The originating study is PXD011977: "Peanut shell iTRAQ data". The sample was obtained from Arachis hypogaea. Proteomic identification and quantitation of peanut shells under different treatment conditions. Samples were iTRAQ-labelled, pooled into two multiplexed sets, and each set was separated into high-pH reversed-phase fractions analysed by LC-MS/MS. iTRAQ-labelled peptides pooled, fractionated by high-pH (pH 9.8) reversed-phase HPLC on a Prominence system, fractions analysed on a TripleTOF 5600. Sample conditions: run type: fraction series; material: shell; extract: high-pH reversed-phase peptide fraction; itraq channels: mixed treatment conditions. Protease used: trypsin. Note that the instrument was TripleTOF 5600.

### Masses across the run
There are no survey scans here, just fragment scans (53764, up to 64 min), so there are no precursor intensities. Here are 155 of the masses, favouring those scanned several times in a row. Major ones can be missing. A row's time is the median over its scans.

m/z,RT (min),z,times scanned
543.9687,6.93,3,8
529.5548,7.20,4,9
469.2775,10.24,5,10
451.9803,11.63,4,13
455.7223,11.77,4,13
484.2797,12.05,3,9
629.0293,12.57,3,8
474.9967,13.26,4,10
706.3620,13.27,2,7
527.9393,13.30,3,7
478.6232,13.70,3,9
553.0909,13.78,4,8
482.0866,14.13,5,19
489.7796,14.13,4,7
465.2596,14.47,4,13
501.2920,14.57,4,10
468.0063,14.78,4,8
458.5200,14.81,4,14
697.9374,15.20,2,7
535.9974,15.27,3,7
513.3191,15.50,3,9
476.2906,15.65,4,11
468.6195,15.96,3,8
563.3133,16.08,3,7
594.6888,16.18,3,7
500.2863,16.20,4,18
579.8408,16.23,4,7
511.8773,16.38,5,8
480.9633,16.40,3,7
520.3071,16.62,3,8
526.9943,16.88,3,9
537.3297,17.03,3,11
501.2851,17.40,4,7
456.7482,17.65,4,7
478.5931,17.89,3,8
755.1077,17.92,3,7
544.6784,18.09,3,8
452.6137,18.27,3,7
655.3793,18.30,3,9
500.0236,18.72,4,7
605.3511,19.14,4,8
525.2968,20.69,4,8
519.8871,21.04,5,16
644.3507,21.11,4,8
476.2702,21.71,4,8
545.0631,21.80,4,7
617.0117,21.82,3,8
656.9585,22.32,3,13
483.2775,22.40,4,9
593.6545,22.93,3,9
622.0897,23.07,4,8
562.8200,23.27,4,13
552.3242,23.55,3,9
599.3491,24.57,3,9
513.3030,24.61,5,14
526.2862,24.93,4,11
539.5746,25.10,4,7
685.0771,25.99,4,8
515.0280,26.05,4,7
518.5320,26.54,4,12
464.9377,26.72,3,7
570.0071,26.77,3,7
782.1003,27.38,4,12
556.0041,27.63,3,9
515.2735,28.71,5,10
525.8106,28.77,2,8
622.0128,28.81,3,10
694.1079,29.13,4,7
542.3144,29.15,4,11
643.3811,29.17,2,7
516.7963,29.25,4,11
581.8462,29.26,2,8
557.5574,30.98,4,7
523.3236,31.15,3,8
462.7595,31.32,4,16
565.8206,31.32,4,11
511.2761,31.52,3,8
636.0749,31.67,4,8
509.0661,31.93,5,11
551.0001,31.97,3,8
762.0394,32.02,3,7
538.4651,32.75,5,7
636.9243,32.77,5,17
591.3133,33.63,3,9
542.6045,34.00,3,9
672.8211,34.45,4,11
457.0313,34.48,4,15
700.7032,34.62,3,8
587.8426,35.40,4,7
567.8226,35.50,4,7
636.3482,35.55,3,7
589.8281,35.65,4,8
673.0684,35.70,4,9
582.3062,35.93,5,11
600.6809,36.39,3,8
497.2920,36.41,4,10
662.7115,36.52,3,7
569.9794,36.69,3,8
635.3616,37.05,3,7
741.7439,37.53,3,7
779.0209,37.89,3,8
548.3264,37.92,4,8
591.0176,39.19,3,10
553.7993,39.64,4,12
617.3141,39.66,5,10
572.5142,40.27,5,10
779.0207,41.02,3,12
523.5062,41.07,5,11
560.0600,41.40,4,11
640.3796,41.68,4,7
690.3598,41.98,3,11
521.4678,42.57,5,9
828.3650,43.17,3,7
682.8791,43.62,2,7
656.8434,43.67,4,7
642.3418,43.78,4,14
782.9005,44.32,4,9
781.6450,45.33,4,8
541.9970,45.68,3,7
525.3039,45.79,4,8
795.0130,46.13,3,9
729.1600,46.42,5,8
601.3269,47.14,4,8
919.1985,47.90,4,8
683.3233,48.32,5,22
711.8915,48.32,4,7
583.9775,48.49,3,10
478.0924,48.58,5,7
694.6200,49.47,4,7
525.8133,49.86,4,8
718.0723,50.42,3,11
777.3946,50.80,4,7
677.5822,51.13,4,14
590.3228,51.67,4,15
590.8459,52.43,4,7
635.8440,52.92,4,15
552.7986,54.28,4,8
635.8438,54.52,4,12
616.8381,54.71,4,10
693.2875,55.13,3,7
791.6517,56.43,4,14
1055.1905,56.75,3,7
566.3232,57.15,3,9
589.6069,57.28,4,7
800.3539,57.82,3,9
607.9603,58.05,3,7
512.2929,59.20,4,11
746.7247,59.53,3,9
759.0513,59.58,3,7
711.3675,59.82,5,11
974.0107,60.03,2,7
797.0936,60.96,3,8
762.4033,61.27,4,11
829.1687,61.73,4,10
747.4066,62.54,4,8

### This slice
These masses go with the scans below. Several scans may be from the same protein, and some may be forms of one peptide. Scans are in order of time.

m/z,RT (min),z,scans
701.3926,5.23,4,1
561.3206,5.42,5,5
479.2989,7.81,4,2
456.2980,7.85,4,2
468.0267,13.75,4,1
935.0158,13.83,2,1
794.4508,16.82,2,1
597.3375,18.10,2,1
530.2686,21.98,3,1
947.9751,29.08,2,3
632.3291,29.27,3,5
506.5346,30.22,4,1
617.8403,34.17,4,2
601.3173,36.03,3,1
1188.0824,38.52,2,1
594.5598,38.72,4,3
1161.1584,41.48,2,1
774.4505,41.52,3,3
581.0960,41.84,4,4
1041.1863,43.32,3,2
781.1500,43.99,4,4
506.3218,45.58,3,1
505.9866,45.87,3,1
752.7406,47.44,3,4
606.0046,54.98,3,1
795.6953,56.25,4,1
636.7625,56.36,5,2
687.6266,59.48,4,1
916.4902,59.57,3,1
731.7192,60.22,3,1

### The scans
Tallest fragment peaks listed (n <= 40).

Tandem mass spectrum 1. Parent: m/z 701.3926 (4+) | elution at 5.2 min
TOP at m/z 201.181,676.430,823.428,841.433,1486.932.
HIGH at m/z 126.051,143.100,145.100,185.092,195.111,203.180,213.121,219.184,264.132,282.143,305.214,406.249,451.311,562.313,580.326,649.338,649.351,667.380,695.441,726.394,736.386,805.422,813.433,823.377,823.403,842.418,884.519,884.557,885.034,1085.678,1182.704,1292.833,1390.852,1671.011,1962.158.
ID: (+304.21)-TSSSSSPPPPSPPPSK(+304.21)PQK(+304.21) (0.99)
What each peak is:
internal SP: 185.092
whole tag: 305.214
y1: 451.311
b3-H2O: 562.313
b3: 580.326
b4-H2O: 649.351
y3: 676.430
y7^2: 695.441
b5-H2O: 736.386
a6: 813.433
b6-H2O: 823.403
b6: 841.433
y11^2: 884.519
y6: 1292.833
y8: 1486.932
y10: 1671.011
y13: 1962.158

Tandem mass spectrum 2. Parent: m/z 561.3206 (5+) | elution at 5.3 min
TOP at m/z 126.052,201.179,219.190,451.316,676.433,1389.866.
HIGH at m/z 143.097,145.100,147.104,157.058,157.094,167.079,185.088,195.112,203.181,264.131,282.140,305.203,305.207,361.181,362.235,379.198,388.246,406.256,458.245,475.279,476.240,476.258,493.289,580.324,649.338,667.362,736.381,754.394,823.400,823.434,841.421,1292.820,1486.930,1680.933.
Same neutral mass as scan 1, at another charge and at about the same time. The peaks in common include scan 1's b3, b6, y1, y3, y6 and y8.
ID: (+304.21)-TSSSSSPPPPSPPPSK(+304.21)PQK(+304.21) (0.99)
What each peak is:
internal SPPP: 379.198
b1: 406.256
y1: 451.316
b2-H2O: 475.279
b2: 493.289
b3: 580.324
b4-H2O: 649.338
b4: 667.362
y3: 676.433
b5-H2O: 736.381
b5: 754.394
b6-H2O: 823.400
b6: 841.421
y6: 1292.820
y7: 1389.866
y8: 1486.930

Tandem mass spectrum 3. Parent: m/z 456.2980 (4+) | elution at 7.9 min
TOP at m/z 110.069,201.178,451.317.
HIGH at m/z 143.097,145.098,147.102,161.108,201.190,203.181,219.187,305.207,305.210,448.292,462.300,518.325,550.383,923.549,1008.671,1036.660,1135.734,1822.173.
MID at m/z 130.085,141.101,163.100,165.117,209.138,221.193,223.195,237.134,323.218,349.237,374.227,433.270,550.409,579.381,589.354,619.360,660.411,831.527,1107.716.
ID: (+304.21)-K(+304.21)GELVHVK(+304.21) (0.99)
What each peak is:
imm H: 110.069
whole tag: 305.210
y1: 451.317
b3^2: 462.300
y2: 550.383
a4: 1008.671
b4: 1036.660
b5: 1135.734
precursor: 1822.173

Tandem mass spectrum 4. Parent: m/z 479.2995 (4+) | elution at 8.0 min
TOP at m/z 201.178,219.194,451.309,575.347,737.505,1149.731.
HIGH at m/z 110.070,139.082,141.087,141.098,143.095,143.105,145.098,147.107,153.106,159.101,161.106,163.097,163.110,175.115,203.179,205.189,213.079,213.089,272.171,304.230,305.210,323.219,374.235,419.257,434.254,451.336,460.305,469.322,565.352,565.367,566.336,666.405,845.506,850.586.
ID: (+304.21)-K(+304.21)LSPDVTNK(+304.21) (0.99)
What each peak is:
whole tag: 305.210
y4-H2O^2: 374.235
y1: 451.309
b3-H2O^2: 460.305
b3^2: 469.322
y2: 565.367
b5^2: 575.347
y3: 666.405
b1: 737.505
b2: 850.586
b5: 1149.731

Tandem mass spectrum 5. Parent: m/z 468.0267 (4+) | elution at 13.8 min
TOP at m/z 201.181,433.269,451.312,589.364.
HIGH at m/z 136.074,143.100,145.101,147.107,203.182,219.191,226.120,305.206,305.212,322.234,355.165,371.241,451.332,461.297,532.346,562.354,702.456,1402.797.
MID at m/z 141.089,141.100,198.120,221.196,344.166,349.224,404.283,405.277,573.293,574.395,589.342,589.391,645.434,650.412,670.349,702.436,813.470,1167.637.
ID: (+304.21)-QVGLPQEYAQK(+304.21) (0.99)
What each peak is:
imm Y: 136.074
whole tag: 305.212
a1: 405.277
b1: 433.269
y1: 451.312
b2: 532.346
y2-NH3: 562.354
b3: 589.364
y3: 650.412
b4: 702.436
y4: 813.470
y7: 1167.637

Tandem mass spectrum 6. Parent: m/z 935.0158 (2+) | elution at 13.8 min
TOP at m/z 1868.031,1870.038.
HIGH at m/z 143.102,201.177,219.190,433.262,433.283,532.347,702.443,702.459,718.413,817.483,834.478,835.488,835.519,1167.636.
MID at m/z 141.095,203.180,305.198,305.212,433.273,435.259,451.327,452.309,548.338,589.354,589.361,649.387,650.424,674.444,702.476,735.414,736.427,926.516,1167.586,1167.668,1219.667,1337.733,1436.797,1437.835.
Same neutral mass as scan 5, in a different charge state and at about the same time. Shared peaks include scan 5's b1, b2, b3, b4, y3 and y7.
ID: (+304.21)-QVGLPQEYAQK(+304.21) (0.99)
What each peak is:
whole tag: 305.212
b1: 433.273
y1: 451.327
b2: 532.347
b3: 589.361
y3: 650.424
b4: 702.443
precursor-NH3^2: 926.516
y7: 1167.636
b8: 1219.667
y9: 1337.733
y10: 1436.797

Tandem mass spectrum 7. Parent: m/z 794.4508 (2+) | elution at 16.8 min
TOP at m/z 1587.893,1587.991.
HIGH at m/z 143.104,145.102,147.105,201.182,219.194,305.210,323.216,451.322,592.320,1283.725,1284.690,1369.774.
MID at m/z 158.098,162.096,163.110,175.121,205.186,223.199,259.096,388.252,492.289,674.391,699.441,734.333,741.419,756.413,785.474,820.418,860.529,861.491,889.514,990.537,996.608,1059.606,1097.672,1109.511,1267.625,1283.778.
ID: (+304.21)-GETPSITFK(+304.21) (0.90)
What each peak is:
y1: 451.322
b3: 592.320
y3: 699.441
precursor-H2O^2: 785.474
b6: 889.514
b7: 990.537
y6: 996.608
y7: 1097.672

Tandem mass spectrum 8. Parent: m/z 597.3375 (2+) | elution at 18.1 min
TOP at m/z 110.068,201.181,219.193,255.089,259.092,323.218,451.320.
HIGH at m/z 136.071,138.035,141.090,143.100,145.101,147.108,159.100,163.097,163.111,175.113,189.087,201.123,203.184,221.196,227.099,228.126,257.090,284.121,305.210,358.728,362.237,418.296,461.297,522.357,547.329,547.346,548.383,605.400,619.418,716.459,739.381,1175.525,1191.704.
ID: (+42.01)-DTSGRLAK(+304.21) (0.40)
What each peak is:
b2: 259.092
whole tag: 305.210
y1: 451.320
y2: 522.357

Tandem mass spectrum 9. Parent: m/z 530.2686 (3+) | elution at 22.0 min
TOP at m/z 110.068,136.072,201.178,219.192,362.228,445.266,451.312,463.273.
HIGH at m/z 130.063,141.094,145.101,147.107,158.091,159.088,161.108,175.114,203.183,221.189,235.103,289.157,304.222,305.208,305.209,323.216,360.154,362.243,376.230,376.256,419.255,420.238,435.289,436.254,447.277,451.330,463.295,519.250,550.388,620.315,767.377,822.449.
ID: (+304.21)-GTPFDFTTENR (0.99)
What each peak is:
y1-NH3: 158.091
y1: 175.114
y2: 289.157
whole tag: 305.208
b1: 362.228
b2-H2O: 445.266
b2: 463.273
y4: 519.250

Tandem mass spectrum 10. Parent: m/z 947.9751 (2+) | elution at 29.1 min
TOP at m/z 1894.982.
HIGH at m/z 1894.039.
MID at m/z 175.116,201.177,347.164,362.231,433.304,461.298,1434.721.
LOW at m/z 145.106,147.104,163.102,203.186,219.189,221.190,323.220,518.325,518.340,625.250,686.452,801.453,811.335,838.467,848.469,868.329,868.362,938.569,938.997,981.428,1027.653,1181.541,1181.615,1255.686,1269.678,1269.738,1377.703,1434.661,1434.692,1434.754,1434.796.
ID: (+304.21)-GVGPVSLIGGEYDGDR (0.99)
What each peak is:
y1: 175.116
y3: 347.164
b1: 362.231
a2: 433.304
b2: 461.298
b3: 518.325
y5: 625.250
y7: 811.335
y8: 868.329
precursor-H2O^2: 938.997
y9: 981.428
b8: 1027.653
y11: 1181.541
y14: 1434.692
precursor: 1894.982

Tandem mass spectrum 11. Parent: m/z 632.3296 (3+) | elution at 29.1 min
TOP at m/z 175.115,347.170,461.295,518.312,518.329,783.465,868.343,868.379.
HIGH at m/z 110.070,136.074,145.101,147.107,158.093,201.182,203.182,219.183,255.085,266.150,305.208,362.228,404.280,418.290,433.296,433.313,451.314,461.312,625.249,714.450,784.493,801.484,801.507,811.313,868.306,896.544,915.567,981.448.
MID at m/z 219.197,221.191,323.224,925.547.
The same neutral mass as scan 10, at another charge and at about the same time. Shared peaks include that scan's b1, b2, b3, y3, y5 and y8.
ID: (+304.21)-GVGPVSLIGGEYDGDR (0.99)
What each peak is:
imm Y: 136.074
y1-NH3: 158.093
y3: 347.170
b1: 362.228
a2: 433.313
b2: 461.295
b3: 518.329
y5: 625.249
b5: 714.450
b6-H2O: 783.465
b6: 801.484
y7: 811.313
y8: 868.343
b7-H2O: 896.544

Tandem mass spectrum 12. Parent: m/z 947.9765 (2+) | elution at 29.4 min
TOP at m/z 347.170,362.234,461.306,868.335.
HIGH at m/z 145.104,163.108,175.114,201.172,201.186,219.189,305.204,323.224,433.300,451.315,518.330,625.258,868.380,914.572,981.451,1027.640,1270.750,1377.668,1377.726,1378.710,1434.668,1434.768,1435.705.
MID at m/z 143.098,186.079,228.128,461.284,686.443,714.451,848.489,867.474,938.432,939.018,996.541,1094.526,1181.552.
Same precursor as scan 10 and at about the same time. Recurring here: scan 10's b2, b3, b8, y3, y5, y8, y11 and y14.
ID: (+304.21)-GVGPVSLIGGEYDGDR (0.99)
What each peak is:
y3: 347.170
b1: 362.234
a2: 433.300
b2: 461.306
b3: 518.330
y5: 625.258
b5: 714.451
y8: 868.335
b7: 914.572
y9: 981.451
b8: 1027.640
y10: 1094.526
y11: 1181.552
b11: 1270.750
y13: 1377.668
y14: 1434.668

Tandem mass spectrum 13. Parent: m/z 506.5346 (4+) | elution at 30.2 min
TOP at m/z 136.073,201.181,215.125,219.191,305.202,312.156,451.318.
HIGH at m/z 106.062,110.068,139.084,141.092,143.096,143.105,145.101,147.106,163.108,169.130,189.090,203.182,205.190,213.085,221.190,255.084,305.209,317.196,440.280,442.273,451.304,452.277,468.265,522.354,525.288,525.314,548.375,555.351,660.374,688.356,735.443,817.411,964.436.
ID: (+304.21)-YGYEM(+15.99)PVDILAK(+304.21) (0.99)
What each peak is:
imm Y: 136.073
internal PVD: 312.156
a1: 440.280
y1: 451.318
y2: 522.354
b2: 525.288
a3: 660.374
b3: 688.356
b4: 817.411
b5: 964.436

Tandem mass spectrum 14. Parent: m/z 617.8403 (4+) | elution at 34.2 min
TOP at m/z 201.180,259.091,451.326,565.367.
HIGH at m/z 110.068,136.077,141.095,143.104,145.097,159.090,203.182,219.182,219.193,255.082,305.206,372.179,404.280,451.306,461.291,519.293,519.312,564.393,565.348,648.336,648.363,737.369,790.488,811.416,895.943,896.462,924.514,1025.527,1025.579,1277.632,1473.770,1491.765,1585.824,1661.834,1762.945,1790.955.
ID: (+304.21)-VDEYITHN(+0.98)LTLGEINK(+304.21) (0.90)
What each peak is:
imm Y: 136.077
b1: 404.280
y1: 451.326
b2: 519.312
y2: 565.367
b3: 648.363
b10-H2O^2: 737.369
b4: 811.416
b13^2: 895.943
b5: 924.514
b6: 1025.527
b8: 1277.632
b10-H2O: 1473.770
b10: 1491.765

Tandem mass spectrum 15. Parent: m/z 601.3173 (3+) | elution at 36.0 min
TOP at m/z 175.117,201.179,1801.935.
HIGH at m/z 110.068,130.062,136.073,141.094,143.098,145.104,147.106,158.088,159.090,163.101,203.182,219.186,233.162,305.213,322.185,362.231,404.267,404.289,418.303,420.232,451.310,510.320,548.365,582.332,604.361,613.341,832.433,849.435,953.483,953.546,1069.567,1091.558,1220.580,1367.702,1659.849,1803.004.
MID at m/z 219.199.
ID: (+304.21)-GTRDDIEEFIFR (0.99)
What each peak is:
y1: 175.117
whole tag: 305.213
y2: 322.185
b1: 362.231
y4: 582.332
b5: 849.435
b7: 1091.558
b8: 1220.580
precursor: 1801.935

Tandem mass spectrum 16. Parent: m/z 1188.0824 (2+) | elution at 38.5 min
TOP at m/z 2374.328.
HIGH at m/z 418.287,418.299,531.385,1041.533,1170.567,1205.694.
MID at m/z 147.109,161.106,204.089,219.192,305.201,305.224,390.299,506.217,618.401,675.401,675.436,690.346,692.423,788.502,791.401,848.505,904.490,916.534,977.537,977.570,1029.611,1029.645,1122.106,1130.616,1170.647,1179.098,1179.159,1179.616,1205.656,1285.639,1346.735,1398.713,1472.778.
ID: (+304.21)-ILSTEEIDEHLTAISERD (0.99)
What each peak is:
a1: 390.299
b1: 418.299
y4: 506.217
b2: 531.385
b3: 618.401
y6: 690.346
y7: 791.401
b5: 848.505
y8: 904.490
b6: 977.537
y9: 1041.533
y10: 1170.567
precursor-H2O^2: 1179.098
precursor-NH3^2: 1179.616
b8: 1205.656
y12: 1398.713

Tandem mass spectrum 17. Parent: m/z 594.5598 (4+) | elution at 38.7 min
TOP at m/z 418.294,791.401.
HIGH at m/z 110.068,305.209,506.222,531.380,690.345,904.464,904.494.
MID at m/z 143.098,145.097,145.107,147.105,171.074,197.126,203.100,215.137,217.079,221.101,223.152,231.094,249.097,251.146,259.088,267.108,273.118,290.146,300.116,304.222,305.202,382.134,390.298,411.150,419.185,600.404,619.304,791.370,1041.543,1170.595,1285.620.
Same neutral mass as scan 16, in a different charge state and at about the same time. Shared peaks include scan 16's b1, b2, y4, y6, y7 and y9.
ID: (+304.21)-ILSTEEIDEHLTAISERD (0.99)
What each peak is:
internal EH-H2O: 249.097
internal EH: 267.108
y2-NH3: 273.118
y2: 290.146
internal DEH: 382.134
a1: 390.298
b1: 418.294
y3: 419.185
y4: 506.222
b2: 531.380
b3-H2O: 600.404
y5: 619.304
y6: 690.345
y7: 791.401
y8: 904.464
y9: 1041.543
y10: 1170.595
y11: 1285.620

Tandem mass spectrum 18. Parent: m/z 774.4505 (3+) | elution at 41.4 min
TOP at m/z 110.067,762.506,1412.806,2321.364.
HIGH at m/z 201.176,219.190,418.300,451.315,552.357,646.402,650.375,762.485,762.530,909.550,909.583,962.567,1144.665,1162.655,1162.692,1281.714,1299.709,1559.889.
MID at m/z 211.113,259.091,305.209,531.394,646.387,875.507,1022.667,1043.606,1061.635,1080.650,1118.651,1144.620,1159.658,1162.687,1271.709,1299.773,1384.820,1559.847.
ID: (+304.21)-LLDQTSVTHLFPITK(+304.21) (0.99)
What each peak is:
b1: 418.300
y1: 451.315
y2: 552.357
b3: 646.402
b9^2: 650.375
y4: 762.506
b5: 875.507
y5: 909.583
y6: 1022.667
b7-H2O: 1043.606
b7: 1061.635
b8-H2O: 1144.665
b8: 1162.655
b9-H2O: 1281.714
b9: 1299.709
a10: 1384.820
b10: 1412.806
b11: 1559.889
precursor: 2321.364

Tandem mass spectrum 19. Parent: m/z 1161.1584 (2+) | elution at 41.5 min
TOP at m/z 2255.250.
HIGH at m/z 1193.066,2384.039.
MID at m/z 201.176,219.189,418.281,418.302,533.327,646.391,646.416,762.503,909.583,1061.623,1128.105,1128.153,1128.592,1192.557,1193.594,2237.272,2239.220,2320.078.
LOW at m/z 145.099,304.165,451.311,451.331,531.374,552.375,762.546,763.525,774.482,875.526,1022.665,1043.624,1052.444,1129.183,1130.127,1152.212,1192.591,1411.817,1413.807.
Same neutral mass as scan 18, in a different charge state and at about the same time. The peaks in common include scan 18's b1, b3, b5, b7, y4, y5 and y6.
ID: (+304.21)-LLDQTSVTHLFPITK(+304.21) (0.99)
What each peak is:
b1: 418.302
y1: 451.331
b2: 531.374
y2: 552.375
b3: 646.416
y4: 762.503
b4: 774.482
b5: 875.526
y5: 909.583
y6: 1022.665
b7-H2O: 1043.624
b7: 1061.623
precursor-H2O^2: 1152.212

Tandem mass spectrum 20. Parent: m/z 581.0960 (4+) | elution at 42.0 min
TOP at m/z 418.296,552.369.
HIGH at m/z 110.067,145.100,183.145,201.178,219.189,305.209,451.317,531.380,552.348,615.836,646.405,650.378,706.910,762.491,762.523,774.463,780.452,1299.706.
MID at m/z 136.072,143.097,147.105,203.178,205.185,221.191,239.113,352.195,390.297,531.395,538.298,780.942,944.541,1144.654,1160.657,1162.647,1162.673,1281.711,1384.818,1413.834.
Same neutral mass as scan 18, at another charge. Shared peaks include scan 18's b1, b3, b8, b9, y1, y2 and y4.
ID: (+304.21)-LLDQTSVTHLFPITK(+304.21) (0.99)
What each peak is:
internal TH: 239.113
internal THL: 352.195
a1: 390.297
b1: 418.296
y1: 451.317
b2: 531.380
y2: 552.369
b3: 646.405
b10^2: 706.910
y4: 762.491
b4: 774.463
b11^2: 780.452
b6-H2O: 944.541
b8-H2O: 1144.654
b8: 1162.673
b9-H2O: 1281.711
b9: 1299.706

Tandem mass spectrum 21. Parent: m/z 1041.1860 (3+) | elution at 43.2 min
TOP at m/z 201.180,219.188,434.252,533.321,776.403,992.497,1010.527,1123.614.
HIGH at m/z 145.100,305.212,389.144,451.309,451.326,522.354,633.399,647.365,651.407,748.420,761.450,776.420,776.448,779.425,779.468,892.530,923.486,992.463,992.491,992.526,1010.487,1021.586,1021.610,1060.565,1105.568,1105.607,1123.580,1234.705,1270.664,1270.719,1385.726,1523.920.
ID: (+304.21)-EVGGEFSIFDGSVTGTNVELQEAK(+304.21) (0.99)
What each peak is:
whole tag: 305.212
b1: 434.252
y1: 451.326
y2: 522.354
b2: 533.321
y3-H2O: 633.399
b4: 647.365
y3: 651.407
a5: 748.420
y4-H2O: 761.450
b5: 776.403
y4: 779.468
y5: 892.530
b6: 923.486
b7-H2O: 992.497
b7: 1010.527
y6: 1021.586
b8-H2O: 1105.568
b8: 1123.580
y8: 1234.705
b9: 1270.664

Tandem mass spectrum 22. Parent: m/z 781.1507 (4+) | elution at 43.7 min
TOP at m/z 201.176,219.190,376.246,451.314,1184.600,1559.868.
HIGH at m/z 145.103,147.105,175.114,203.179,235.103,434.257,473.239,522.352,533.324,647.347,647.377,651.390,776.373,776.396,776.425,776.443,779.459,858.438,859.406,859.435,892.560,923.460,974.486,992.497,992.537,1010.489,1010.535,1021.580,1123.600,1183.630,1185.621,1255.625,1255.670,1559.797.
Same neutral mass as scan 21, in a different charge state. Shared peaks include that scan's b1, b2, b4, b5, b8, y2, y4 and y6.
ID: (+304.21)-EVGGEFSIFDGSVTGTNVELQEAK(+304.21) (0.90)
What each peak is:
b1: 434.257
y1: 451.314
y2: 522.352
b2: 533.324
b4: 647.377
y3: 651.390
b5: 776.396
y4: 779.459
b6: 923.460
b7-H2O: 992.497
y6: 1021.580
b8: 1123.600

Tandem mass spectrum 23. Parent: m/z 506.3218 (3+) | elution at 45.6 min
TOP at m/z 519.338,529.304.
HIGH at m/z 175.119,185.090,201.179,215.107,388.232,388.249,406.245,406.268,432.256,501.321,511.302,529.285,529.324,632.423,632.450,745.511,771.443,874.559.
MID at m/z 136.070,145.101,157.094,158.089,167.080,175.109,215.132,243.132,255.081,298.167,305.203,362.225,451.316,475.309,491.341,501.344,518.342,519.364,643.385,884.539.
ID: (+304.21)-TILLEIPSLGR selected as M+1 (0.99)
What each peak is:
y1-NH3: 158.089
internal PS-H2O: 167.080
y1: 175.119
internal PS: 185.090
internal LE: 243.132
b1: 406.268
y4: 432.256
a2: 491.341
y5-H2O: 511.302
b2: 519.338
y5: 529.304
b3: 632.423
b4: 745.511
y7: 771.443
b5: 874.559

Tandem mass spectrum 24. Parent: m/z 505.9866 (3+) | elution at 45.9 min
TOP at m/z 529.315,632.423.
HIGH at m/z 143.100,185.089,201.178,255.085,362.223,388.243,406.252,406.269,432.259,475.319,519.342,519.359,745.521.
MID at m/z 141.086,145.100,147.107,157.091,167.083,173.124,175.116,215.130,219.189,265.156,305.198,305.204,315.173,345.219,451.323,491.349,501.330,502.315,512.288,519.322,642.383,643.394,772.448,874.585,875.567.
ID: (+304.21)-TILLEIPSLGR (0.99)
What each peak is:
y1: 175.116
internal PS: 185.089
y5^2: 265.156
y3: 345.219
b1: 406.252
y4: 432.259
a2: 491.349
b2-H2O: 501.330
y5-NH3: 512.288
b2: 519.342
y5: 529.315
b3: 632.423
y6: 642.383
b4: 745.521

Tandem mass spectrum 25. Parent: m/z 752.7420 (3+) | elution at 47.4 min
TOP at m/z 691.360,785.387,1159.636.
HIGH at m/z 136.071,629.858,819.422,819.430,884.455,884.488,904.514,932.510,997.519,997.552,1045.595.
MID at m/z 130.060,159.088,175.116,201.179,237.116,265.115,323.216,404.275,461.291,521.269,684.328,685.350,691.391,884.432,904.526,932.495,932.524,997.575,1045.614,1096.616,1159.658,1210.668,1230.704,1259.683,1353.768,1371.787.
ID: none found
Part of the spectrum fits: (+304.21)-RDDQILNVLVTYTASSR (3+, m/z 752.41): y5 521.269, y6 684.328, b4 819.422, b5 932.510, b6 1045.595, b7 1159.636, b9 1371.787

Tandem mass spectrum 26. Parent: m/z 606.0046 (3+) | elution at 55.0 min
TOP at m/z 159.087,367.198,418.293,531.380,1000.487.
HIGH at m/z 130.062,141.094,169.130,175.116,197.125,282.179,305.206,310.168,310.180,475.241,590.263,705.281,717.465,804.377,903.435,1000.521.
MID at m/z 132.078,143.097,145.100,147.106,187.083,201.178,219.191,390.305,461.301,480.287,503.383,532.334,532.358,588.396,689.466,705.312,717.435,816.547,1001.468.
ID: (+304.21)-ILWVPVVDDWNR (0.99)
What each peak is:
y1: 175.116
a1: 390.305
b1: 418.293
y3: 475.241
a2: 503.383
b2: 531.380
y4: 590.263
a3: 689.466
b3: 717.465
y6: 804.377
y7: 903.435
y8: 1000.487

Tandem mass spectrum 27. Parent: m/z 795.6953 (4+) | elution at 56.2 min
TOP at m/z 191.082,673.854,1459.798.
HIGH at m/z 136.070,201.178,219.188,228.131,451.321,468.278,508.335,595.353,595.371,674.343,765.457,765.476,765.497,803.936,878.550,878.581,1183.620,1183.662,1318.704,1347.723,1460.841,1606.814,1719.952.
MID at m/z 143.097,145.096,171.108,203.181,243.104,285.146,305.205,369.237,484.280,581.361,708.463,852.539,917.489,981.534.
ID: (+304.21)-K(+304.21)DDSEYIFLNQLGGILGLSGK(+304.21) (0.99)
What each peak is:
y1: 451.321
b3^2: 484.280
y2: 508.335
y3: 595.371
b6^2: 673.854
y4: 708.463
y5: 765.476
b8^2: 803.936
b2: 852.539
y6: 878.550
b10^2: 917.489
b11^2: 981.534
b5: 1183.662
b7: 1459.798
b9: 1719.952

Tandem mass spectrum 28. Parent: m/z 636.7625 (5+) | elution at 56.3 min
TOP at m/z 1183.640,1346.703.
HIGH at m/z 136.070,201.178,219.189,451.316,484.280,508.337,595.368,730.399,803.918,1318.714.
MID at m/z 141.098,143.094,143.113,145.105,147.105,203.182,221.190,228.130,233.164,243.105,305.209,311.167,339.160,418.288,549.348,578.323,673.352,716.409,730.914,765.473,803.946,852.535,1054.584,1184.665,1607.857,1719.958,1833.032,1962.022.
The same neutral mass as scan 27, in a different charge state and at about the same time. Shared peaks include that scan's b3^2, b5, b8^2, b9, y1, y2, y3 and y5.
ID: (+304.21)-K(+304.21)DDSEYIFLNQLGGILGLSGK(+304.21) (0.99)
What each peak is:
internal NQ: 243.105
whole tag: 305.209
y1: 451.316
b3^2: 484.280
y2: 508.337
y3: 595.368
b7^2: 730.399
y5: 765.473
b8^2: 803.946
b2: 852.535
b4: 1054.584
b5: 1183.640
b6: 1346.703
b9: 1719.958
b11: 1962.022

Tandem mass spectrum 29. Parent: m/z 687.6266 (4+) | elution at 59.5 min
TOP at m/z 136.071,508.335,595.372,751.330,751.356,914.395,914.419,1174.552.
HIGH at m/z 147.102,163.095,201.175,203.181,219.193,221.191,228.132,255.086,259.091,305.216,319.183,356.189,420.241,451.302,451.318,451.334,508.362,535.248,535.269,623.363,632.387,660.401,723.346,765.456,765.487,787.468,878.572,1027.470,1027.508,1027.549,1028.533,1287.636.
Relative to scan 27, this peptide measures about 432.27 Da lighter. Shared peaks include that scan's y1, y2, y3 and y5.
ID: (+304.21)-DDSEYIFLNQLGGILGLSGK(+304.21) (0.99)
What each peak is:
internal LN: 228.132
internal LNQ: 356.189
b1: 420.241
y1: 451.318
y2: 508.335
b2: 535.269
y3: 595.372
a4: 723.346
b4: 751.330
y5: 765.487
y13^2: 787.468
y6: 878.572
b5: 914.395
b6: 1027.470
b7: 1174.552
b8: 1287.636

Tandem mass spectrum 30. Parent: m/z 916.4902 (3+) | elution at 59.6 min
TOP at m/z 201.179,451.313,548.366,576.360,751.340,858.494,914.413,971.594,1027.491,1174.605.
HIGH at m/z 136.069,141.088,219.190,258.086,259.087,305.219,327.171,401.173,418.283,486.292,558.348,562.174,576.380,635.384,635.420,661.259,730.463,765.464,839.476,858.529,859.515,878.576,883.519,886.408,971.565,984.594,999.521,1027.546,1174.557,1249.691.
The same neutral mass as scan 29, in a different charge state and at about the same time. Shared peaks include that scan's b4, b5, b6, b7, y1 and y6.
ID: (+304.21)-DDSEYIFLNQLGGILGLSGK(+304.21) (0.90)
What each peak is:
y1: 451.313
b4: 751.340
y5: 765.464
y6: 878.576
a5: 886.408
b5: 914.413
b6: 1027.491
b7: 1174.557

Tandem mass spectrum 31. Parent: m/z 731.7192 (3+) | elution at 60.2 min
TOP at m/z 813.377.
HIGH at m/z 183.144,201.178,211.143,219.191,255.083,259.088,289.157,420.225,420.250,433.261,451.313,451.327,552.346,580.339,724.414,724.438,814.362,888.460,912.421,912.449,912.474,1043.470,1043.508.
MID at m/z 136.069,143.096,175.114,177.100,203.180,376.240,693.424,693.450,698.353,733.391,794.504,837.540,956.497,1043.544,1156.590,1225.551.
ID: (+304.21)-DFMDVMISILGESK(+304.21) (0.99)
What each peak is:
y1: 451.313
b3: 698.353
y4: 724.414
b4: 813.377
b5: 912.449
b6: 1043.470
b7: 1156.590

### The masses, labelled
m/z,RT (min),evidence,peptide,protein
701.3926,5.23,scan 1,(+304.21)-TSSSSSPPPPSPPPSK(+304.21)PQK(+304.21),Protein TIC110 (A0A444YBN6)
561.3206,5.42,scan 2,(+304.21)-TSSSSSPPPPSPPPSK(+304.21)PQK(+304.21),Protein TIC110 (A0A444YBN6)
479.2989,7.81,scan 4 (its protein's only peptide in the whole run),(+304.21)-K(+304.21)LSPDVTNK(+304.21),RanBD1 domain-containing protein (A0A444Z939) (rests on one peptide)
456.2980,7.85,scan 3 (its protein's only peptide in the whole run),(+304.21)-K(+304.21)GELVHVK(+304.21),Gfo/Idh/MocA-like oxidoreductase N-terminal domain-containing protein (A0A445A4K3) (rests on one peptide)
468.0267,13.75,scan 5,(+304.21)-QVGLPQEYAQK(+304.21),Protein TIC110 (A0A444YBN6)
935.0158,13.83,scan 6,(+304.21)-QVGLPQEYAQK(+304.21),Protein TIC110 (A0A444YBN6)
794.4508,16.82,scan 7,(+304.21)-GETPSITFK(+304.21),Aldose 1-epimerase (A0A444Z123)
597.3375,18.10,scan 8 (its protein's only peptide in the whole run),(+42.01)-DTSGRLAK(+304.21) (only a guess),"Uncharacterized protein (A0A445D919), if the peptide is right (rests on one peptide)"
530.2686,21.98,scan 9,(+304.21)-GTPFDFTTENR,Aldose 1-epimerase (A0A444Z123)
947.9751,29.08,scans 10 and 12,(+304.21)-GVGPVSLIGGEYDGDR,Protein TIC110 (A0A444YBN6)
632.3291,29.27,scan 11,(+304.21)-GVGPVSLIGGEYDGDR,Protein TIC110 (A0A444YBN6)
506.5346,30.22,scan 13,(+304.21)-YGYEM(+15.99)PVDILAK(+304.21),Proteasome subunit alpha type (A0A445ANY1)
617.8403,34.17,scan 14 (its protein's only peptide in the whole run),(+304.21)-VDEYITHN(+0.98)LTLGEINK(+304.21),S-(hydroxymethyl)glutathione dehydrogenase (A0A445CPZ0) (rests on one peptide)
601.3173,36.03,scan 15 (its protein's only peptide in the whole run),(+304.21)-GTRDDIEEFIFR,TLDc domain-containing protein (A0A445CQS7) (rests on one peptide)
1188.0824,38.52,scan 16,(+304.21)-ILSTEEIDEHLTAISERD,Proteasome subunit alpha type (A0A445ANY1)
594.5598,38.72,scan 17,(+304.21)-ILSTEEIDEHLTAISERD,Proteasome subunit alpha type (A0A445ANY1)
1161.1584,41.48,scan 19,(+304.21)-LLDQTSVTHLFPITK(+304.21),Proteasome subunit alpha type (A0A445ANY1)
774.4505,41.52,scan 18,(+304.21)-LLDQTSVTHLFPITK(+304.21),Proteasome subunit alpha type (A0A445ANY1)
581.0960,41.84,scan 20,(+304.21)-LLDQTSVTHLFPITK(+304.21),Proteasome subunit alpha type (A0A445ANY1)
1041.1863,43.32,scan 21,(+304.21)-EVGGEFSIFDGSVTGTNVELQEAK(+304.21),Activator of Hsp90 ATPase AHSA1-like N-terminal domain-containing protein (A0A444YH54)
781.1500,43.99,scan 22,(+304.21)-EVGGEFSIFDGSVTGTNVELQEAK(+304.21),Activator of Hsp90 ATPase AHSA1-like N-terminal domain-containing protein (A0A444YH54)
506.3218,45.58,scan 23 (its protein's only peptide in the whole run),(+304.21)-TILLEIPSLGR selected as M+1,Uncharacterized protein (A0A445DJ07) (rests on one peptide)
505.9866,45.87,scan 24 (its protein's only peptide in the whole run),(+304.21)-TILLEIPSLGR,Uncharacterized protein (A0A445DJ07) (rests on one peptide)
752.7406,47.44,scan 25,not assigned,-
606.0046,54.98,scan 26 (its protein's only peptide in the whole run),(+304.21)-ILWVPVVDDWNR,Protein SIEVE ELEMENT OCCLUSION B (A0A445E770) (rests on one peptide)
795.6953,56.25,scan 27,(+304.21)-K(+304.21)DDSEYIFLNQLGGILGLSGK(+304.21),Protein TIC110 (A0A444YBN6)
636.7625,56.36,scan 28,(+304.21)-K(+304.21)DDSEYIFLNQLGGILGLSGK(+304.21),Protein TIC110 (A0A444YBN6)
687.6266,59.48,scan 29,(+304.21)-DDSEYIFLNQLGGILGLSGK(+304.21),Protein TIC110 (A0A444YBN6)
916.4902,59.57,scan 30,(+304.21)-DDSEYIFLNQLGGILGLSGK(+304.21),Protein TIC110 (A0A444YBN6)
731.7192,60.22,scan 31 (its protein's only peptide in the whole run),(+304.21)-DFMDVMISILGESK(+304.21),Cytochrome P450 (A0A445D0N9) (rests on one peptide)

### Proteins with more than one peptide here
- Scans 1, 2, 5, 6, 10, 11, 12, 27, 28, 29 and 30: 5 peptides of Protein TIC110 (Ahy_B07g087254, A0A444YBN6). These scans cover residues 45-63, 456-471, 799-819 and 860-870 of its 1067 residues.
- Scans 7 and 9: 2 peptides of Aldose 1-epimerase (Ahy_B05g075352, A0A444Z123). These scans cover residues 116-124 and 215-225 of its 339 residues.
- Scans 13, 16, 17, 18, 19 and 20: 3 peptides of Proteasome subunit alpha type (Ahy_A01g004655, A0A445ANY1). These scans cover residues 60-74, 105-116 and 229-246 of its 246 residues.